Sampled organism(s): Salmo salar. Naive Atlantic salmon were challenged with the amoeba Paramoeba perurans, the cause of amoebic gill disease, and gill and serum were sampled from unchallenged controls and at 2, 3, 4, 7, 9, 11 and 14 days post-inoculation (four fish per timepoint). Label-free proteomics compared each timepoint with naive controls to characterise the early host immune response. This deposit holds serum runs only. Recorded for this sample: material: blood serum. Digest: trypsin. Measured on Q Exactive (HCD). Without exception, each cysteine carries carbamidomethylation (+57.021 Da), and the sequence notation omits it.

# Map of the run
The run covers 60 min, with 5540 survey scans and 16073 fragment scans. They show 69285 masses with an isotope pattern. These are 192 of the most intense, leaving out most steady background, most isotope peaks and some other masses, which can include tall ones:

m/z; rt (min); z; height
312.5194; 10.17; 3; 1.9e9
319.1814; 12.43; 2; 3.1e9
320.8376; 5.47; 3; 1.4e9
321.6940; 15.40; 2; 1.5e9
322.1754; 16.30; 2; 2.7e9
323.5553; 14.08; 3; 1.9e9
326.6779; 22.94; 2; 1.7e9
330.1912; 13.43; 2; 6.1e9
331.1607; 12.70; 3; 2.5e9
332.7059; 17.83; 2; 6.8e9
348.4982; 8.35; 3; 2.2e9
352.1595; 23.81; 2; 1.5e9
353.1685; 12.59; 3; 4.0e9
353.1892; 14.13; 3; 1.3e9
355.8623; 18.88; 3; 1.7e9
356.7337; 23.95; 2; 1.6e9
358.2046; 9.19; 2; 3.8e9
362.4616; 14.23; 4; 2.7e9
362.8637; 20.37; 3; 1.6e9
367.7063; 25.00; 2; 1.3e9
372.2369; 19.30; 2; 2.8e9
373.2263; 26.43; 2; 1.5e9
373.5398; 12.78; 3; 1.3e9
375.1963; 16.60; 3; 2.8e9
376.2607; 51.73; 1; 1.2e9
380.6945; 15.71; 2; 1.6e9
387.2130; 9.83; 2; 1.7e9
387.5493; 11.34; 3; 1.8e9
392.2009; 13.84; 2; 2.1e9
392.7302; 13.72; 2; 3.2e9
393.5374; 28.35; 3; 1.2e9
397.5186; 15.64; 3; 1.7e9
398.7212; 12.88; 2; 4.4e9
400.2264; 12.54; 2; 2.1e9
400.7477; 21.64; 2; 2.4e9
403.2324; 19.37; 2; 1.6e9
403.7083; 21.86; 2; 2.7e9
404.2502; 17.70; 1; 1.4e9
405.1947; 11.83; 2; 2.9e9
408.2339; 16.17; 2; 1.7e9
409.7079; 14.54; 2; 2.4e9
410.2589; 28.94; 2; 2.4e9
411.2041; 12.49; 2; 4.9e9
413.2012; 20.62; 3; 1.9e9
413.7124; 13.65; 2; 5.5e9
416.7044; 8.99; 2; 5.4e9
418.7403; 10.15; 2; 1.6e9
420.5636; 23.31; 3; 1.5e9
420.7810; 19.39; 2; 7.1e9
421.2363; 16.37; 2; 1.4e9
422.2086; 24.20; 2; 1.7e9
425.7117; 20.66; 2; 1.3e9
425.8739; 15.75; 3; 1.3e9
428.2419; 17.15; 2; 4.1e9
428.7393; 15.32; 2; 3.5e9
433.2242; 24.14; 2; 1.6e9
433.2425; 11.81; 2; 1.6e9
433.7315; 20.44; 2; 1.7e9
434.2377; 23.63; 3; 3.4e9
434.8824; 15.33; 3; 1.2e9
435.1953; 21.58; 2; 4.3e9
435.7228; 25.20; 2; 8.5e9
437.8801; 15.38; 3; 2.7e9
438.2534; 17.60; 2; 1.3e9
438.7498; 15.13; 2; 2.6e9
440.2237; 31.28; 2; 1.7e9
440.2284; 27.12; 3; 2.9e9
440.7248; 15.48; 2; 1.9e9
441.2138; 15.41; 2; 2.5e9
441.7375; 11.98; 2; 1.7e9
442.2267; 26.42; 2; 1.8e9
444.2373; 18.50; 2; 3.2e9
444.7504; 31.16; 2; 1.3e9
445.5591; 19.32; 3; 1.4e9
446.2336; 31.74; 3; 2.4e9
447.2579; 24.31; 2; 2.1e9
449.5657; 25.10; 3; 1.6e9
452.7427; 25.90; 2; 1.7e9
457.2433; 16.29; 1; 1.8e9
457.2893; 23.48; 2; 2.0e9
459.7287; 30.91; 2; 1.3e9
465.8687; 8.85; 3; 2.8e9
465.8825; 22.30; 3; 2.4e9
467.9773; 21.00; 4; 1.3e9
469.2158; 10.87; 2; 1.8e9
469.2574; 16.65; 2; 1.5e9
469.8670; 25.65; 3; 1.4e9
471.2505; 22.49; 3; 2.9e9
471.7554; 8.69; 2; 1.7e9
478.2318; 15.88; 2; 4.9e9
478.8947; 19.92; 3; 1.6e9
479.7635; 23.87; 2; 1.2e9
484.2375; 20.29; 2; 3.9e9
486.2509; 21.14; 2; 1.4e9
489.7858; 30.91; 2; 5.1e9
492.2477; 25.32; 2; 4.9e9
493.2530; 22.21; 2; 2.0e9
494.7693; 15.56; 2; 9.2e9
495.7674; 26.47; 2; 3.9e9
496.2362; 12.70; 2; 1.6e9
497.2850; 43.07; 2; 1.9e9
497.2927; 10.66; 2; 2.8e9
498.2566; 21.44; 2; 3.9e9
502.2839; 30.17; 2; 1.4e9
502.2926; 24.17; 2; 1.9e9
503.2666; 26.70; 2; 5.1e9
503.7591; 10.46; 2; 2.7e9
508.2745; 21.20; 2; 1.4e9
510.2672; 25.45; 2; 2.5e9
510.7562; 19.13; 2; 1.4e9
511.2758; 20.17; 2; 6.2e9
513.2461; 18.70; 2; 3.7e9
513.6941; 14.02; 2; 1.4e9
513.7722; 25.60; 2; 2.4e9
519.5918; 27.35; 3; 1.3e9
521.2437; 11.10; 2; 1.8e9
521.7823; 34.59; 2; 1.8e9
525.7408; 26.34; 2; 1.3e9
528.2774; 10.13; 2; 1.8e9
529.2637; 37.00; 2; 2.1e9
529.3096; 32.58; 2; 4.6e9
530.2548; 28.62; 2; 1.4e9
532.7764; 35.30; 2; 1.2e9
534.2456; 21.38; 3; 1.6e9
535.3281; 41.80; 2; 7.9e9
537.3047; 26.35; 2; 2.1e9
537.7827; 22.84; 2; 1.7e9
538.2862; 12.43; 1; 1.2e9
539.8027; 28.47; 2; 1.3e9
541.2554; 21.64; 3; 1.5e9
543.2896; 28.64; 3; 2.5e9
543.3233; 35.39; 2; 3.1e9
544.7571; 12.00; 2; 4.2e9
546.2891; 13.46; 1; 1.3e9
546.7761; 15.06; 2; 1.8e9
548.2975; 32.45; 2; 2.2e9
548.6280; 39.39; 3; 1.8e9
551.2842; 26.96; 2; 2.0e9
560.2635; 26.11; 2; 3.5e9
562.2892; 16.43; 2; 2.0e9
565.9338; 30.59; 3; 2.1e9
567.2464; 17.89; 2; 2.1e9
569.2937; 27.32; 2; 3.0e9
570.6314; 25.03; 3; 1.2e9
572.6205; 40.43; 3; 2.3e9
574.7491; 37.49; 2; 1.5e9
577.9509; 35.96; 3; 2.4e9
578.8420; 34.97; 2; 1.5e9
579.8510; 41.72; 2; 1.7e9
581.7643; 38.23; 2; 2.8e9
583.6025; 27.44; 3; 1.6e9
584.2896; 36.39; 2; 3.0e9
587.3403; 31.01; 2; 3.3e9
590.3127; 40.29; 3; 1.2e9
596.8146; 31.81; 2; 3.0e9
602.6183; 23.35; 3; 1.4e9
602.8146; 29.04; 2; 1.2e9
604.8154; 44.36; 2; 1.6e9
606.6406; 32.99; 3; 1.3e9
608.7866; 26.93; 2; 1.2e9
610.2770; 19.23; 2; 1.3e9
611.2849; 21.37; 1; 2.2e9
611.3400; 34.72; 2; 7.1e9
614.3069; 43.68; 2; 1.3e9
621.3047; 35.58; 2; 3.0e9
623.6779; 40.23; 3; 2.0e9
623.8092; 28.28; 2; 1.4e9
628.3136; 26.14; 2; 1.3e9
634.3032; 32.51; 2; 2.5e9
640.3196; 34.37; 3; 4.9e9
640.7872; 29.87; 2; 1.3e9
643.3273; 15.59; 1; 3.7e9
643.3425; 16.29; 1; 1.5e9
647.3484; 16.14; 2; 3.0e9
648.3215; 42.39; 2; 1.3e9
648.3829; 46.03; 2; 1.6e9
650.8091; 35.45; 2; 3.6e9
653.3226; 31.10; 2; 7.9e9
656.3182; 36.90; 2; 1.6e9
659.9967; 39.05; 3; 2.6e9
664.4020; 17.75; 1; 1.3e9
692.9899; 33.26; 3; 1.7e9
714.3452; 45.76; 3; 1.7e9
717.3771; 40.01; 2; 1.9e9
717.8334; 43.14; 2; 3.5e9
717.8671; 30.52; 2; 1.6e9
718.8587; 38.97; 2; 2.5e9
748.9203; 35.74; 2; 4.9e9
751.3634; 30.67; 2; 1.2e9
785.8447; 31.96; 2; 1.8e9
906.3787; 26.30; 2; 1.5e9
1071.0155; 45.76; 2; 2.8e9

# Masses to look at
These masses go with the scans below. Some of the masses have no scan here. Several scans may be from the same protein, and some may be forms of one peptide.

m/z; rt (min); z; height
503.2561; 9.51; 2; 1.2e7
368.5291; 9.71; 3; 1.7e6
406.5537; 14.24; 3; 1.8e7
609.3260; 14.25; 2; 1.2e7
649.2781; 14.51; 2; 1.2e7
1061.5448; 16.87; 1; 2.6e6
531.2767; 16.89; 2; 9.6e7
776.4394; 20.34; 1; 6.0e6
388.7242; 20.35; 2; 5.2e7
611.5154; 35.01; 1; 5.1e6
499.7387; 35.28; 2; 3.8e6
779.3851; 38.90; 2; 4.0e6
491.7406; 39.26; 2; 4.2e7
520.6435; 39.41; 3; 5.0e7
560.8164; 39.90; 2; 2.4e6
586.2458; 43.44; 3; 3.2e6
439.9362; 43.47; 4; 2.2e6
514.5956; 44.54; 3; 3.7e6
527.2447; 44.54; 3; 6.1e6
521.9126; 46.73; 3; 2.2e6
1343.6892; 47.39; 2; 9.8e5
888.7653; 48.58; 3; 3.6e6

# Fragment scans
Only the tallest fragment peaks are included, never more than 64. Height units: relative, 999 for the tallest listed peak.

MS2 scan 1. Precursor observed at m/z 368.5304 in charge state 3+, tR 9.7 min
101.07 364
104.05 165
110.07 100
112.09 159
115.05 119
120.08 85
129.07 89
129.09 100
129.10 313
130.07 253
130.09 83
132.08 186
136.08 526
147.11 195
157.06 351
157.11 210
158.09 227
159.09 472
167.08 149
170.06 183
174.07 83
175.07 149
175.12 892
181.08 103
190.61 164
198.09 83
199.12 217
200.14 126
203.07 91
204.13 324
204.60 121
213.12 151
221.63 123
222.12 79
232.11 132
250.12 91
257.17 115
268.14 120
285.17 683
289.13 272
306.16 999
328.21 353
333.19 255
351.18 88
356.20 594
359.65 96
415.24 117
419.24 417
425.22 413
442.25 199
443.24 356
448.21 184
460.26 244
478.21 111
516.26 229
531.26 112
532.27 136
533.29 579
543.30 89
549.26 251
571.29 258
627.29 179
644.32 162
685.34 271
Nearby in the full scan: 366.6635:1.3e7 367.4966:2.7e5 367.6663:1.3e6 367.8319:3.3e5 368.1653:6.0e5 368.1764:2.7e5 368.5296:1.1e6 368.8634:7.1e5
ID: RQASQNIMR
Conf.: secure
Competing matches: none close
Fragment matches: imm Q = 101.07; imm M = 104.05; imm R-NH3 = 112.09; y1-H2O = 157.11; y1-NH3 = 158.09; y1 = 175.12; b4-H2O²⁺ = 213.12; b4²⁺ = 222.12; a2 = 257.17; b2-NH3 = 268.14; b2 = 285.17; y2-NH3 = 289.13; y2 = 306.16; a3 = 328.21; b3 = 356.20; a4 = 415.24; y3 = 419.24; b4-H2O = 425.22; b4 = 443.24; y4-NH3 = 516.26; y4 = 533.29; a5 = 543.30; b5 = 571.29; y5-NH3 = 644.32; b6 = 685.34

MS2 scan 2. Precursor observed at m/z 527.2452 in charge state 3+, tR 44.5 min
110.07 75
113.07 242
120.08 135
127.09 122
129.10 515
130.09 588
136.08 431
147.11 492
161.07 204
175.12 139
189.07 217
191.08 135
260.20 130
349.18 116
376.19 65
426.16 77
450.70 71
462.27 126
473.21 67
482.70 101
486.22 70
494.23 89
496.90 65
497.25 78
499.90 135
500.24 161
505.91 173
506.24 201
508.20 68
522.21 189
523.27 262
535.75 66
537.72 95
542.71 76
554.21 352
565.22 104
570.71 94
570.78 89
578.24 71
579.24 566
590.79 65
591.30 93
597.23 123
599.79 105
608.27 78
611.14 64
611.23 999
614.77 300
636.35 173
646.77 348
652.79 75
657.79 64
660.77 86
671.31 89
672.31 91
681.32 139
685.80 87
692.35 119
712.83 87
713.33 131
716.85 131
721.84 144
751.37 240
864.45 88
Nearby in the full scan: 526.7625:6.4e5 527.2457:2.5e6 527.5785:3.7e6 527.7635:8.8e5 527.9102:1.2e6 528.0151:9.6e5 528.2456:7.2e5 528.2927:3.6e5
ID: M(ox)AYSAGLMIDNVLK + a calcium ion in place of two protons (+37.947 Da) (site open)
Conf.: outside chance
Competing matches: none close
Fragment matches: y1-H2O = 129.10; y1-NH3 = 130.09; imm Y = 136.08; y1 = 147.11; a2 = 191.08; y2 = 260.20; p-CH4SO³⁺ = 505.91; p-CH4SO³⁺ 13C = 506.24; y11-H2O²⁺ = 590.79; b6 = 597.23; y11²⁺ = 599.79; y5-H2O = 608.27; y12-H2O²⁺ = 672.31; y12²⁺ = 681.32; y13²⁺ = 716.85

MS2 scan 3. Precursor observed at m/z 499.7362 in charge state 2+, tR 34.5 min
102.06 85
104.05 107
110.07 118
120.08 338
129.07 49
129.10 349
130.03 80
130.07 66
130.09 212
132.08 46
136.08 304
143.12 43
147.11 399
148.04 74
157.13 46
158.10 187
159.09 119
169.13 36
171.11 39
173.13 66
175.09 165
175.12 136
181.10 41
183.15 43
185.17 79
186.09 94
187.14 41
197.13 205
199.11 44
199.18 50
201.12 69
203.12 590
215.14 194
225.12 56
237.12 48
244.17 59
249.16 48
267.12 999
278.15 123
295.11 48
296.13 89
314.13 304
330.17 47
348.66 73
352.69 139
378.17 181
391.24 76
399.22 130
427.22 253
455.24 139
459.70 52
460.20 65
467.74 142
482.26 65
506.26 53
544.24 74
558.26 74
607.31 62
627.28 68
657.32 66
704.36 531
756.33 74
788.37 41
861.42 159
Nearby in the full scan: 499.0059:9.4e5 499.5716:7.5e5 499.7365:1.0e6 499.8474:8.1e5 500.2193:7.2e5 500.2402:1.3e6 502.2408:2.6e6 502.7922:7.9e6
ID: M(ox)FPTDLMK
Conf.: secure
Competing matches: none close
Fragment matches: imm M = 104.05; imm F = 120.08; y1-H2O = 129.10; y1-NH3 = 130.09; y1 = 147.11; a2 = 267.12; y2 = 278.15; b2 = 295.11; int. PTD-H2O = 296.13; int. PTD = 314.13; int. TDL = 330.17; y6²⁺ = 352.69; y3 = 391.24; int. PTDL = 427.22; p-CH4SO²⁺ = 467.74; y4 = 506.26; b5-CH4SO = 544.24; int. PTDLM = 558.26; y5 = 607.31; b6-CH4SO = 657.32; y6 = 704.36

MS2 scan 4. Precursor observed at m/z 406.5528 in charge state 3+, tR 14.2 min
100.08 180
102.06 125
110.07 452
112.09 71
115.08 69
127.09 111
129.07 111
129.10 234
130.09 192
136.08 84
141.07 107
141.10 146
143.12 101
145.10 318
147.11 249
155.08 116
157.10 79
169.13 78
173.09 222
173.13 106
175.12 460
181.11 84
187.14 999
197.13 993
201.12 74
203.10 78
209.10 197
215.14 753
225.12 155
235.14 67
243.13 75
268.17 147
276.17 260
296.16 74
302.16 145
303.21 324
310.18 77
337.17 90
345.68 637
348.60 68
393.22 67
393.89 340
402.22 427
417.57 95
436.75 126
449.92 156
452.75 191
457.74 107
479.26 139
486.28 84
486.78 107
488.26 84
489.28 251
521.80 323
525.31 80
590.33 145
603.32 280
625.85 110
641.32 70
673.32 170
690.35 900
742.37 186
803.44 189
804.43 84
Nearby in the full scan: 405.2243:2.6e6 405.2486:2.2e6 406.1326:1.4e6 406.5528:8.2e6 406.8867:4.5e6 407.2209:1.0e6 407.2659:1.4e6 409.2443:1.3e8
ID: ELATLSNGEKR
Conf.: secure
Competing matches: none close
Fragment matches: a1 = 102.06; imm R-NH3 = 112.09; int. AT-CO = 145.10; int. AT-H2O = 155.08; int. AT = 173.09; int. LS-CO = 173.13; y1 = 175.12; int. LS = 201.12; a2 = 215.14; b2-H2O = 225.12; b2 = 243.13; b3-H2O = 296.16; y5²⁺ = 302.16; y2 = 303.21; y6-NH3²⁺ = 337.17; y6²⁺ = 345.68; y7-H2O²⁺ = 393.22; y7²⁺ = 402.22; y8²⁺ = 452.75; y9-H2O²⁺ = 479.26; y9²⁺ = 488.26; y4 = 489.28; y5 = 603.32; y6-NH3 = 673.32; y6 = 690.35; y7 = 803.44

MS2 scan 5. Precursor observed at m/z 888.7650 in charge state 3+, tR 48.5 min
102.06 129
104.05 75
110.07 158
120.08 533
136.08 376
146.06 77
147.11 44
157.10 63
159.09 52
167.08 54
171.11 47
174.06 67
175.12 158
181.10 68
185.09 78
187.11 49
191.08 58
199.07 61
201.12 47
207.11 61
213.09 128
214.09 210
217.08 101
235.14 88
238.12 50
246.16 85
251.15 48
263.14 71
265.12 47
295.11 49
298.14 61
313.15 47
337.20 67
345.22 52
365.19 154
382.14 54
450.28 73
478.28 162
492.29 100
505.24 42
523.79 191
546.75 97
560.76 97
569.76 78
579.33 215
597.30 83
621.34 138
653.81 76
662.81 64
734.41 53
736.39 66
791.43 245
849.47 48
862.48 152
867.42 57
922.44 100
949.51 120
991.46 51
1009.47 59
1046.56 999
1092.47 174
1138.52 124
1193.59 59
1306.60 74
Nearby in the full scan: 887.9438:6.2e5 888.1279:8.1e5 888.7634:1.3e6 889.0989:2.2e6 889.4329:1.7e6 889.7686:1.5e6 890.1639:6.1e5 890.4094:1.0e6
ID: GGLHITPDMSEVSFM(ox)PSAGIEFVAR
Conf.: secure
Competing matches: none close
Fragment matches: imm E = 102.06; imm M = 104.05; imm H = 110.07; imm F = 120.08; int. PS-CO = 157.10; int. PS-H2O = 167.08; int. GL = 171.11; y1 = 175.12; int. PS = 185.09; int. VS = 187.11; int. SE-H2O = 199.07; int. PD = 213.09; int. SE = 217.08; y2 = 246.16; int. LH = 251.15; int. FM(ox) = 295.11; int. PSAG = 313.15; a4 = 337.20; y3 = 345.22; b4 = 365.19; int. SFM(ox) = 382.14; a5 = 450.28; b5 = 478.28; y4 = 492.29; b10²⁺ = 505.24; y10²⁺ = 523.79; b11-H2O²⁺ = 560.76; b11²⁺ = 569.76; b6 = 579.33; y11²⁺ = 597.30; y5 = 621.34; b13-H2O²⁺ = 653.81; b13²⁺ = 662.81; y7 = 791.43; y8 = 862.48; b9 = 922.44; y9 = 949.51; b10-H2O = 991.46; b10 = 1009.47; y10 = 1046.56; b11 = 1138.52; y11 = 1193.59; b13-H2O = 1306.60

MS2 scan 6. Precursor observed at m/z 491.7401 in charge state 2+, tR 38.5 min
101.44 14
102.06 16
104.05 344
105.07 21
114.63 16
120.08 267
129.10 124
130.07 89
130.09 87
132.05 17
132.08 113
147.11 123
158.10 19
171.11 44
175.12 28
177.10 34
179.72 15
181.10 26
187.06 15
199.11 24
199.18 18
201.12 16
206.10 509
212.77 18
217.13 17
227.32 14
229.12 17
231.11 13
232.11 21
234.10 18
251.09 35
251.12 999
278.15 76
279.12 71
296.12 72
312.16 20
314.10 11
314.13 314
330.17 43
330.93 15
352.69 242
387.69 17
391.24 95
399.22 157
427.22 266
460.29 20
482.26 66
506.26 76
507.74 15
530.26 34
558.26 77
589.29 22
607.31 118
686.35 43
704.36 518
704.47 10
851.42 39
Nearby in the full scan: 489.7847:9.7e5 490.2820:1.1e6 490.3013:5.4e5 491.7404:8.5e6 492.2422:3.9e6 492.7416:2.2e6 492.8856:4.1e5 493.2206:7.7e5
Against scan 3, the neutral mass is about 15.99 Da lighter. The peaks in common include scan 3's y1, y2, y3, y4, y5, y6 and y6²⁺. Moved by the same mass: scan 3's b2 to 279.12.
ID: MFPTDLMK
Conf.: secure
Competing matches: none close
Fragment matches: imm M = 104.05; imm F = 120.08; y1-H2O = 129.10; y1-NH3 = 130.09; y1 = 147.11; int. PT-CO = 171.11; int. PT-H2O = 181.10; int. PT = 199.11; int. DL-CO = 201.12; int. DL = 229.12; a2 = 251.12; y2 = 278.15; b2 = 279.12; int. PTD-H2O = 296.12; int. TDL-H2O = 312.16; int. PTD = 314.13; int. TDL = 330.17; y6²⁺ = 352.69; y3 = 391.24; int. PTDL = 427.22; y4 = 506.26; int. PTDLM = 558.26; y5 = 607.31; y6-H2O = 686.35; y6 = 704.36

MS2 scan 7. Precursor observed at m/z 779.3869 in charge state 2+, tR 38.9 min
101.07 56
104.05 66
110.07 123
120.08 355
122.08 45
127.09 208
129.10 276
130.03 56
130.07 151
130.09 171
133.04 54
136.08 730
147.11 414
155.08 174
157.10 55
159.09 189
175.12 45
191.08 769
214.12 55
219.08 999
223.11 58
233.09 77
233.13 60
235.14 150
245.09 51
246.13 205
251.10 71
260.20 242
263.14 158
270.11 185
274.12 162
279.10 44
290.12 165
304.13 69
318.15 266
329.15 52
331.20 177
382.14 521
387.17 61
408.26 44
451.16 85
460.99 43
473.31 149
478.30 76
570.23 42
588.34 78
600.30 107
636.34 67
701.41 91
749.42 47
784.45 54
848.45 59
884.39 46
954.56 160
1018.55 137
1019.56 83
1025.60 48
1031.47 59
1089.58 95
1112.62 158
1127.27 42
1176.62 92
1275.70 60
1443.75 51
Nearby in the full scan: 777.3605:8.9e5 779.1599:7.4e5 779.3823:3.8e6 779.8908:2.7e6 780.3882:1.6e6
ID: M(ox)AYSAGLM(ox)IDNVLK
Conf.: secure
Competing matches: none close
Fragment matches: imm M = 104.05; y1-H2O = 129.10; y1-NH3 = 130.09; imm Y = 136.08; y1 = 147.11; b2-CH4SO = 155.08; a2 = 191.08; int. NV = 214.12; b2 = 219.08; int. YS-CO = 223.11; int. YS-H2O = 233.09; int. YS = 251.10; y2 = 260.20; b3-CH4SO = 318.15; int. DNV = 329.15; b3 = 382.14; b4-H2O = 451.16; y4 = 473.31; y5 = 588.34; y6 = 701.41; y7-CH4SO = 784.45; y7 = 848.45; y9-CH4SO = 954.56; y9 = 1018.55; y10-CH4SO = 1025.60; y10 = 1089.58; y11 = 1176.62; y12-CH4SO = 1275.70

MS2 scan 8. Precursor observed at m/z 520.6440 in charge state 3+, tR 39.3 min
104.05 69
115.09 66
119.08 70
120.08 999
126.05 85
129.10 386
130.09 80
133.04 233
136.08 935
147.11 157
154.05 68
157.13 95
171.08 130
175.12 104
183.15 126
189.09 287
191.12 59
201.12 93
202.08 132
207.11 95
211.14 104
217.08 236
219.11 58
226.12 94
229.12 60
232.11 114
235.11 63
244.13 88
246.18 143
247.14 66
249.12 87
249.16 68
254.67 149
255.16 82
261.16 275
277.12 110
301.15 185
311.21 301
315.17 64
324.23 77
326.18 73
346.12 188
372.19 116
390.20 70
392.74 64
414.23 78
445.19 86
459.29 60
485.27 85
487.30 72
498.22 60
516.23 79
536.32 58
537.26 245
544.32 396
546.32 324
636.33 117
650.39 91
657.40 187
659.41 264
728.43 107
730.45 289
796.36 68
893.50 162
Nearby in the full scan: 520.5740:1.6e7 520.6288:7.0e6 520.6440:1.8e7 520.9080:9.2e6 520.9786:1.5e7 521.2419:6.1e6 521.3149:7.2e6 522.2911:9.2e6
ID: QSKPILYALSNVVK
Conf.: secure
Competing matches: none close
Fragment matches: y1-H2O = 129.10; y1-NH3 = 130.09; imm Y = 136.08; y1 = 147.11; y2 = 246.18; int. SNV = 301.15; int. LSN = 315.17; int. PIL = 324.23; b3-H2O = 326.18; int. LSNV = 414.23; y4 = 459.29; int. PILY = 487.30; b5-H2O = 536.32; y5 = 546.32; b6-NH3 = 650.39; y6 = 659.41; y7 = 730.45; y8 = 893.50

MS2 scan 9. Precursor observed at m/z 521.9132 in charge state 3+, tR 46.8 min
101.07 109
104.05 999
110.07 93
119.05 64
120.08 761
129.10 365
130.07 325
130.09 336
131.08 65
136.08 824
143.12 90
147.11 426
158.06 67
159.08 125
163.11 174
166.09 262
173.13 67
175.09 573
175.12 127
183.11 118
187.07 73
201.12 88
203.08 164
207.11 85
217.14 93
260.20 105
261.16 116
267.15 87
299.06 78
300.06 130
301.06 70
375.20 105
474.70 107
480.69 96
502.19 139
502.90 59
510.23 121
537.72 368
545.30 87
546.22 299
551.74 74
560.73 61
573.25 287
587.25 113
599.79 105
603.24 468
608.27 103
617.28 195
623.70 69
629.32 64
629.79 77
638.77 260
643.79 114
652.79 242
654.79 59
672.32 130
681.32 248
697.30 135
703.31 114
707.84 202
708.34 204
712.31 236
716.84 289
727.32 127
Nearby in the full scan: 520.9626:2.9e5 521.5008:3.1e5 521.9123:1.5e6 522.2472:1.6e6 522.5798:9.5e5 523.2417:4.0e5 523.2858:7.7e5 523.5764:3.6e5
ID: MAYSAGLMIDNVLK with a calcium ion in place of two protons (+37.947 Da) (unlocalised)
Conf.: uncertain
Competing matches: none close
Fragment matches: imm M = 104.05; y1-H2O = 129.10; y1-NH3 = 130.09; imm Y = 136.08; y1 = 147.11; a2 = 175.09; b2 = 203.08; y2 = 260.20; y11²⁺ = 599.79; y5-H2O = 608.27; y12-H2O²⁺ = 672.32; y12²⁺ = 681.32; y13-H2O²⁺ = 707.84; y13-H2O²⁺ 13C = 708.34; y13²⁺ = 716.84

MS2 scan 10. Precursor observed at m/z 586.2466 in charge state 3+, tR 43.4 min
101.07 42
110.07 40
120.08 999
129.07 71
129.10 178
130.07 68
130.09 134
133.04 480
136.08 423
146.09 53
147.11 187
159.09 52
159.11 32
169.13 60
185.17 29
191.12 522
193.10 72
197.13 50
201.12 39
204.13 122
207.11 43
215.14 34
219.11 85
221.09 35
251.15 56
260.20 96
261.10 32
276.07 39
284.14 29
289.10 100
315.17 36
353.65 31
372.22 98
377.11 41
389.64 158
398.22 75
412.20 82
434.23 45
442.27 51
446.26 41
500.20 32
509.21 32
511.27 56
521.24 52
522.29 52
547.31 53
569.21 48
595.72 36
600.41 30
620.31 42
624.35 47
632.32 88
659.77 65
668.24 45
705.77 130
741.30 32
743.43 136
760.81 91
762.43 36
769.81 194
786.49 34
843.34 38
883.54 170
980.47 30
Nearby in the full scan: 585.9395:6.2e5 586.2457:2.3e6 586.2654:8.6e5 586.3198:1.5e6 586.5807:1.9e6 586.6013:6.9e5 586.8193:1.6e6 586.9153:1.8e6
ID: AFGYSVDMVEVGMEGK + a calcium ion in place of two protons (+37.947 Da) (site open)
Conf.: probable
Competing matches: none close
Fragment matches: imm F = 120.08; y1-H2O = 129.10; y1-NH3 = 130.09; imm Y = 136.08; y1 = 147.11; a2 = 191.12; int. GY-CO = 193.10; y2 = 204.13; b2 = 219.11; int. GY = 221.09; y3-H2O = 315.17; y5 = 521.24; y6 = 620.31; y12²⁺ = 659.77; y13²⁺ = 741.30; y14-H2O²⁺ = 760.81; y14²⁺ = 769.81; y15²⁺ = 843.34

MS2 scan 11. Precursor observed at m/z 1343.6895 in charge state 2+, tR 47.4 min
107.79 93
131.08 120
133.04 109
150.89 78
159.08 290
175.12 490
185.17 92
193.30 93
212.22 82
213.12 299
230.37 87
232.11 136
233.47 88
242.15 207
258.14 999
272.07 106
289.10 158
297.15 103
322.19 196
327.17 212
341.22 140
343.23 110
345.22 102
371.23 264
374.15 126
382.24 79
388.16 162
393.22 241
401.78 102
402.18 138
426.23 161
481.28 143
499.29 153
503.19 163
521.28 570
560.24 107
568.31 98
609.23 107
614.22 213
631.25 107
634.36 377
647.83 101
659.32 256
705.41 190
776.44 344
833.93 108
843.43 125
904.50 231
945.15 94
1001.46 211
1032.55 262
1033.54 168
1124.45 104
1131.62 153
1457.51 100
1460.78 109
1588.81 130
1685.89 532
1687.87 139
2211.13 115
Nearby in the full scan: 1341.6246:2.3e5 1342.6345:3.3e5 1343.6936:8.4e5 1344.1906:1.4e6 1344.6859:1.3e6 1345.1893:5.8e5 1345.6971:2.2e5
ID: SAVIQCVNEPGASLEVQQAAIQAFR
Conf.: secure
Competing matches: none close
Fragment matches: a2 = 131.08; imm C(cam) = 133.04; b2 = 159.08; y1 = 175.12; int. IQ = 242.15; b3 = 258.14; int. QC = 289.10; y2 = 322.19; int. VIQ = 341.22; a4 = 343.23; b4 = 371.23; int. CVN = 374.15; int. QCV = 388.16; y3 = 393.22; int. IQC = 402.18; int. PGASL = 426.23; b5-H2O = 481.28; b5 = 499.29; int. CVNE = 503.19; y4 = 521.28; y5 = 634.36; b6 = 659.32; y6 = 705.41; y7 = 776.44; y8 = 904.50; b9 = 1001.46; y9 = 1032.55; y10 = 1131.62; y13 = 1460.78; y16 = 1685.89

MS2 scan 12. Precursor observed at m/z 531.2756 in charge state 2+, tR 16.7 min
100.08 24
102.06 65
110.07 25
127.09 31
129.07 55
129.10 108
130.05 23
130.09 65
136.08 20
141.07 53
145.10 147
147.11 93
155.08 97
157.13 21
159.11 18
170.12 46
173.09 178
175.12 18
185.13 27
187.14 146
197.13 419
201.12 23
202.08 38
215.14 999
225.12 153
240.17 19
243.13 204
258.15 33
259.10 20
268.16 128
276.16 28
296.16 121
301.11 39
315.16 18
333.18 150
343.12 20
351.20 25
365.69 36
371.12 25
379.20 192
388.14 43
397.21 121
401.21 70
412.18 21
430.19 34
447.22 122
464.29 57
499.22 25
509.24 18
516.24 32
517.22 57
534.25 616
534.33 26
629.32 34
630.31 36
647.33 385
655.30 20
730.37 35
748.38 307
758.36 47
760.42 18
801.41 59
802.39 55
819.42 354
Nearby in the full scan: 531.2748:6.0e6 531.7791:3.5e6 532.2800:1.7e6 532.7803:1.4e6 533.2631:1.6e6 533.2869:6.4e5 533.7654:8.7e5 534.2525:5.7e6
Relative to scan 4, this peptide measures about 156.10 Da lighter. Recurring here: scan 4's b2. Shifted by that mass: scan 4's y2 to 147.11 (y1 here), y4 to 333.18 (y3 here), y5 to 447.22 (y4 here), y6 to 534.25 (y5 here), y7 to 647.33 (y6 here).
ID: ELATLSNGEK
Conf.: secure
Competing matches: none close
Fragment matches: a1 = 102.06; y1-H2O = 129.10; y1-NH3 = 130.09; int. AT-CO = 145.10; y1 = 147.11; int. AT-H2O = 155.08; int. LA-CO = 157.13; int. AT = 173.09; int. LA = 185.13; int. LS = 201.12; int. SN = 202.08; a2 = 215.14; b2-H2O = 225.12; b2 = 243.13; y2-H2O = 258.15; int. SNG = 259.10; y2 = 276.16; b3-H2O = 296.16; int. NGE = 301.11; y3-H2O = 315.16; y3 = 333.18; y7-H2O²⁺ = 365.69; int. SNGE = 388.14; b4-H2O = 397.21; y8-H2O²⁺ = 401.21; y4-NH3 = 430.19; y4 = 447.22; y5-H2O = 516.24; y5-NH3 = 517.22; y5 = 534.25; y6-H2O = 629.32; y6-NH3 = 630.31; y6 = 647.33; y7-H2O = 730.37; y7 = 748.38; y8-H2O = 801.41; y8-NH3 = 802.39; y8 = 819.42

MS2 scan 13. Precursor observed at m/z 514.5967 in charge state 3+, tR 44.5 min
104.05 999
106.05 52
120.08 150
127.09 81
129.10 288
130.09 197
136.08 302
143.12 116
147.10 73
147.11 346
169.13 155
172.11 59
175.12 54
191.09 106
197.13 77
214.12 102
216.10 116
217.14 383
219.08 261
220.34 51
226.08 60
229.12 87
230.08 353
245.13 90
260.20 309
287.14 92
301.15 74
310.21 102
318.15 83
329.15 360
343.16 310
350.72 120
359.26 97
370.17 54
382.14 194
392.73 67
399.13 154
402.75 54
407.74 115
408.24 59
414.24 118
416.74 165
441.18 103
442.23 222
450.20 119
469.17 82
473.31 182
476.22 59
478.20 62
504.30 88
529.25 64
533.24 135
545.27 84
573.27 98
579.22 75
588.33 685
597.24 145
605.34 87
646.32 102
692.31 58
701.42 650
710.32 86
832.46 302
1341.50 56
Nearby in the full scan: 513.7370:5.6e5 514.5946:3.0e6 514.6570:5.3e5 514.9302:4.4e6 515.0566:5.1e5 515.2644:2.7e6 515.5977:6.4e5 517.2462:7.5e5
Compared with scan 7, the neutral mass is about 15.99 Da lighter. The peaks in common include that scan's b2, b3, y1, y2, y4, y5 and y6. Shifted by that mass: scan 7's y7 to 832.46.
ID: M(ox)AYSAGLMIDNVLK
Conf.: secure
Competing matches: none close
Fragment matches: imm M = 104.05; y1-H2O = 129.10; y1-NH3 = 130.09; imm Y = 136.08; y1 = 147.11; a2 = 191.09; int. NV = 214.12; int. SAG = 216.10; int. LM-CO = 217.14; b2 = 219.08; int. ID = 229.12; int. DN = 230.08; int. LM = 245.13; y2 = 260.20; b3-CH4SO = 318.15; int. DNV = 329.15; int. IDN = 343.16; y3 = 359.26; b3 = 382.14; a4 = 441.18; int. IDNV = 442.23; b4 = 469.17; y4 = 473.31; b5-CH4SO = 476.22; b6-CH4SO = 533.24; b6-H2O = 579.22; y5 = 588.33; b6 = 597.24; b7-CH4SO = 646.32; b7-H2O = 692.31; y6 = 701.42; b7 = 710.32; y7 = 832.46

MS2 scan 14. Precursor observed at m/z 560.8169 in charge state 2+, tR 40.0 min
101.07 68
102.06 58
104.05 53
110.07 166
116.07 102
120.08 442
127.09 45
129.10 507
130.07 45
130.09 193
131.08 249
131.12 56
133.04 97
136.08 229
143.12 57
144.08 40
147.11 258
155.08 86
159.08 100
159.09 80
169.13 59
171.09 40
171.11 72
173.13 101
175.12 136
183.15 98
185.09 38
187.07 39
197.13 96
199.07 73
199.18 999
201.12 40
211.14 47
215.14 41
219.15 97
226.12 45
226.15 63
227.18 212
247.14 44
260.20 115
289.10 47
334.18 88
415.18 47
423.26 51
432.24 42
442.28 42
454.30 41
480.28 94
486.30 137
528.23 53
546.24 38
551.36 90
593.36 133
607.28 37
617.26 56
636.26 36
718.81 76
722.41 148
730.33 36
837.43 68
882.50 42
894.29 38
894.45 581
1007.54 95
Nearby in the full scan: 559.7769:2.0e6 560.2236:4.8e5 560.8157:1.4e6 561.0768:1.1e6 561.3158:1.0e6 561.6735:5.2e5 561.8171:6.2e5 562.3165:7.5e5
ID: LLGN(deam)ELGYLK
Conf.: secure
Competing matches: none close
Fragment matches: imm E = 102.06; y1-H2O = 129.10; y1-NH3 = 130.09; imm Y = 136.08; int. LG-CO = 143.12; y1 = 147.11; int. LG = 171.11; a2 = 199.18; b2 = 227.18; y2 = 260.20; int. LGY = 334.18; int. LGN(deam)E = 415.18; y3 = 423.26; y4 = 480.28; y5 = 593.36; y6 = 722.41; y7 = 837.43; y8 = 894.45; y9 = 1007.54

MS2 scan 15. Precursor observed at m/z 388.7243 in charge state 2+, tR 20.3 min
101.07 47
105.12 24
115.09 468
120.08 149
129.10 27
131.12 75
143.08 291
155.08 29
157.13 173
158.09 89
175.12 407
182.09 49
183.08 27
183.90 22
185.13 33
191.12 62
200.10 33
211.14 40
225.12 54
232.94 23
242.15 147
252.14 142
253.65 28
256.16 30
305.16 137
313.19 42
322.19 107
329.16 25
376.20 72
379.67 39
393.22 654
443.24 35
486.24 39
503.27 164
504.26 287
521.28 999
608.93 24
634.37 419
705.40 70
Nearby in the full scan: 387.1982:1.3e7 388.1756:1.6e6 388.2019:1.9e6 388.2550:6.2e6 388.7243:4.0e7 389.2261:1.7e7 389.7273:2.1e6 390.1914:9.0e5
Compared with scan 11, the neutral mass is about 1909.93 Da lighter. Recurring here: that scan's y1, y2, y3, y4, y5 and y6.
ID: AAIQAFR
Conf.: secure
Competing matches: none close
Fragment matches: imm Q = 101.07; a2 = 115.09; imm F = 120.08; b2 = 143.08; int. AI-CO = 157.13; y1-NH3 = 158.09; y1 = 175.12; int. AI = 185.13; int. QA = 200.10; int. IQ = 242.15; b3 = 256.16; y2-NH3 = 305.16; int. AIQ = 313.19; y2 = 322.19; y3-NH3 = 376.20; y3 = 393.22; y4-H2O = 503.27; y4-NH3 = 504.26; y4 = 521.28; y5 = 634.37; y6 = 705.40

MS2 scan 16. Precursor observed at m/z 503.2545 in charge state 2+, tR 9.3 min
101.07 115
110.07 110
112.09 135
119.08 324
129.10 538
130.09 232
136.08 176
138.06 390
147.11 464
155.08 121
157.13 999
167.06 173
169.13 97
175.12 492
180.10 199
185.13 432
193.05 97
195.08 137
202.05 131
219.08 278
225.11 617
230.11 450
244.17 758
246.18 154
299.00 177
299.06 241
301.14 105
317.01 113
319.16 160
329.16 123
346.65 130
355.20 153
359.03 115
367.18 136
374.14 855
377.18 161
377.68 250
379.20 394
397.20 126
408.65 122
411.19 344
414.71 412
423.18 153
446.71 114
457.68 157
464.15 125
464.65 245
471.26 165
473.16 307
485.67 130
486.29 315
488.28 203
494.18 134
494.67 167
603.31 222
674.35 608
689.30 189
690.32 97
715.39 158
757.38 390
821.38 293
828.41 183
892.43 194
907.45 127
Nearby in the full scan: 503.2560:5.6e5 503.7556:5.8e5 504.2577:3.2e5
ID: IAM(ox)ADNQVK
Conf.: secure
Competing matches: none close
Fragment matches: imm Q = 101.07; y1-H2O = 129.10; y1-NH3 = 130.09; y1 = 147.11; a2 = 157.13; b2 = 185.13; y2 = 246.18; y7-CH4SO²⁺ = 379.20; y7²⁺ = 411.19; y8-CH4SO²⁺ = 414.71; y8²⁺ = 446.71; y4-NH3 = 471.26; y4 = 488.28; y5 = 603.31; y6 = 674.35; y7-CH4SO = 757.38; y7 = 821.38; y8 = 892.43

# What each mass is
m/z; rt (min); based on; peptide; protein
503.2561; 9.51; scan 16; IAM(ox)ADNQVK; apobb.1
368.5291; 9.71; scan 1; RQASQNIMR; apobb.1
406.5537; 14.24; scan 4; ELATLSNGEKR; apobb.1
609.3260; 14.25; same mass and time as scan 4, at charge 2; ELATLSNGEKR; apobb.1
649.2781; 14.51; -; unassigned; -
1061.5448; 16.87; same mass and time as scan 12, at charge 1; ELATLSNGEK; apobb.1
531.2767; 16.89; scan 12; ELATLSNGEK; apobb.1
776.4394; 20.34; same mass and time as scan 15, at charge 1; AAIQAFR; apobb.1
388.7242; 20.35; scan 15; AAIQAFR; apobb.1
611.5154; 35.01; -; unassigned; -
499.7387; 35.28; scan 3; M(ox)FPTDLMK; apobb.1
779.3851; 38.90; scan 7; M(ox)AYSAGLM(ox)IDNVLK; apobb.1
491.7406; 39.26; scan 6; MFPTDLMK; apobb.1
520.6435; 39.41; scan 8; QSKPILYALSNVVK; apobb.1
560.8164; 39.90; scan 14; LLGN(deam)ELGYLK; apobb.1
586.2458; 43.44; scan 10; AFGYSVDMVEVGMEGK plus a calcium ion in place of two protons (+37.947 Da), site not determined; apobb.1
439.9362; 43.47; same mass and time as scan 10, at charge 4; AFGYSVDMVEVGMEGK with a calcium ion in place of two protons (+37.947 Da) (unlocalised); apobb.1
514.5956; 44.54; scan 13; M(ox)AYSAGLMIDNVLK; apobb.1
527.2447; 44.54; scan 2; M(ox)AYSAGLMIDNVLK, carrying a calcium ion in place of two protons (+37.947 Da) at an undetermined site (only a guess); apobb.1, if the peptide is right
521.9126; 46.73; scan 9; MAYSAGLMIDNVLK with a calcium ion in place of two protons (+37.947 Da); the site is not settled (only a guess); apobb.1, if the peptide is right
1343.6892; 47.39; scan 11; SAVIQCVNEPGASLEVQQAAIQAFR; apobb.1
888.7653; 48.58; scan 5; GGLHITPDMSEVSFM(ox)PSAGIEFVAR; apobb.1

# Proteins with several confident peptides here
- Scans 1, 3, 4, 5, 6, 7, 8, 10, 11, 12, 13, 14, 15 and 16: 12 peptides of Apolipoprotein B-100 isoform X1 (apobb.1, A0A1S3M8X5). These scans cover residues 320-330, 423-436, 493-517, 651-666, 719-727, 754-763, 770-791, 836-860 and 889-897 of its 3630 residues. Scans 2 and 9 may belong here too.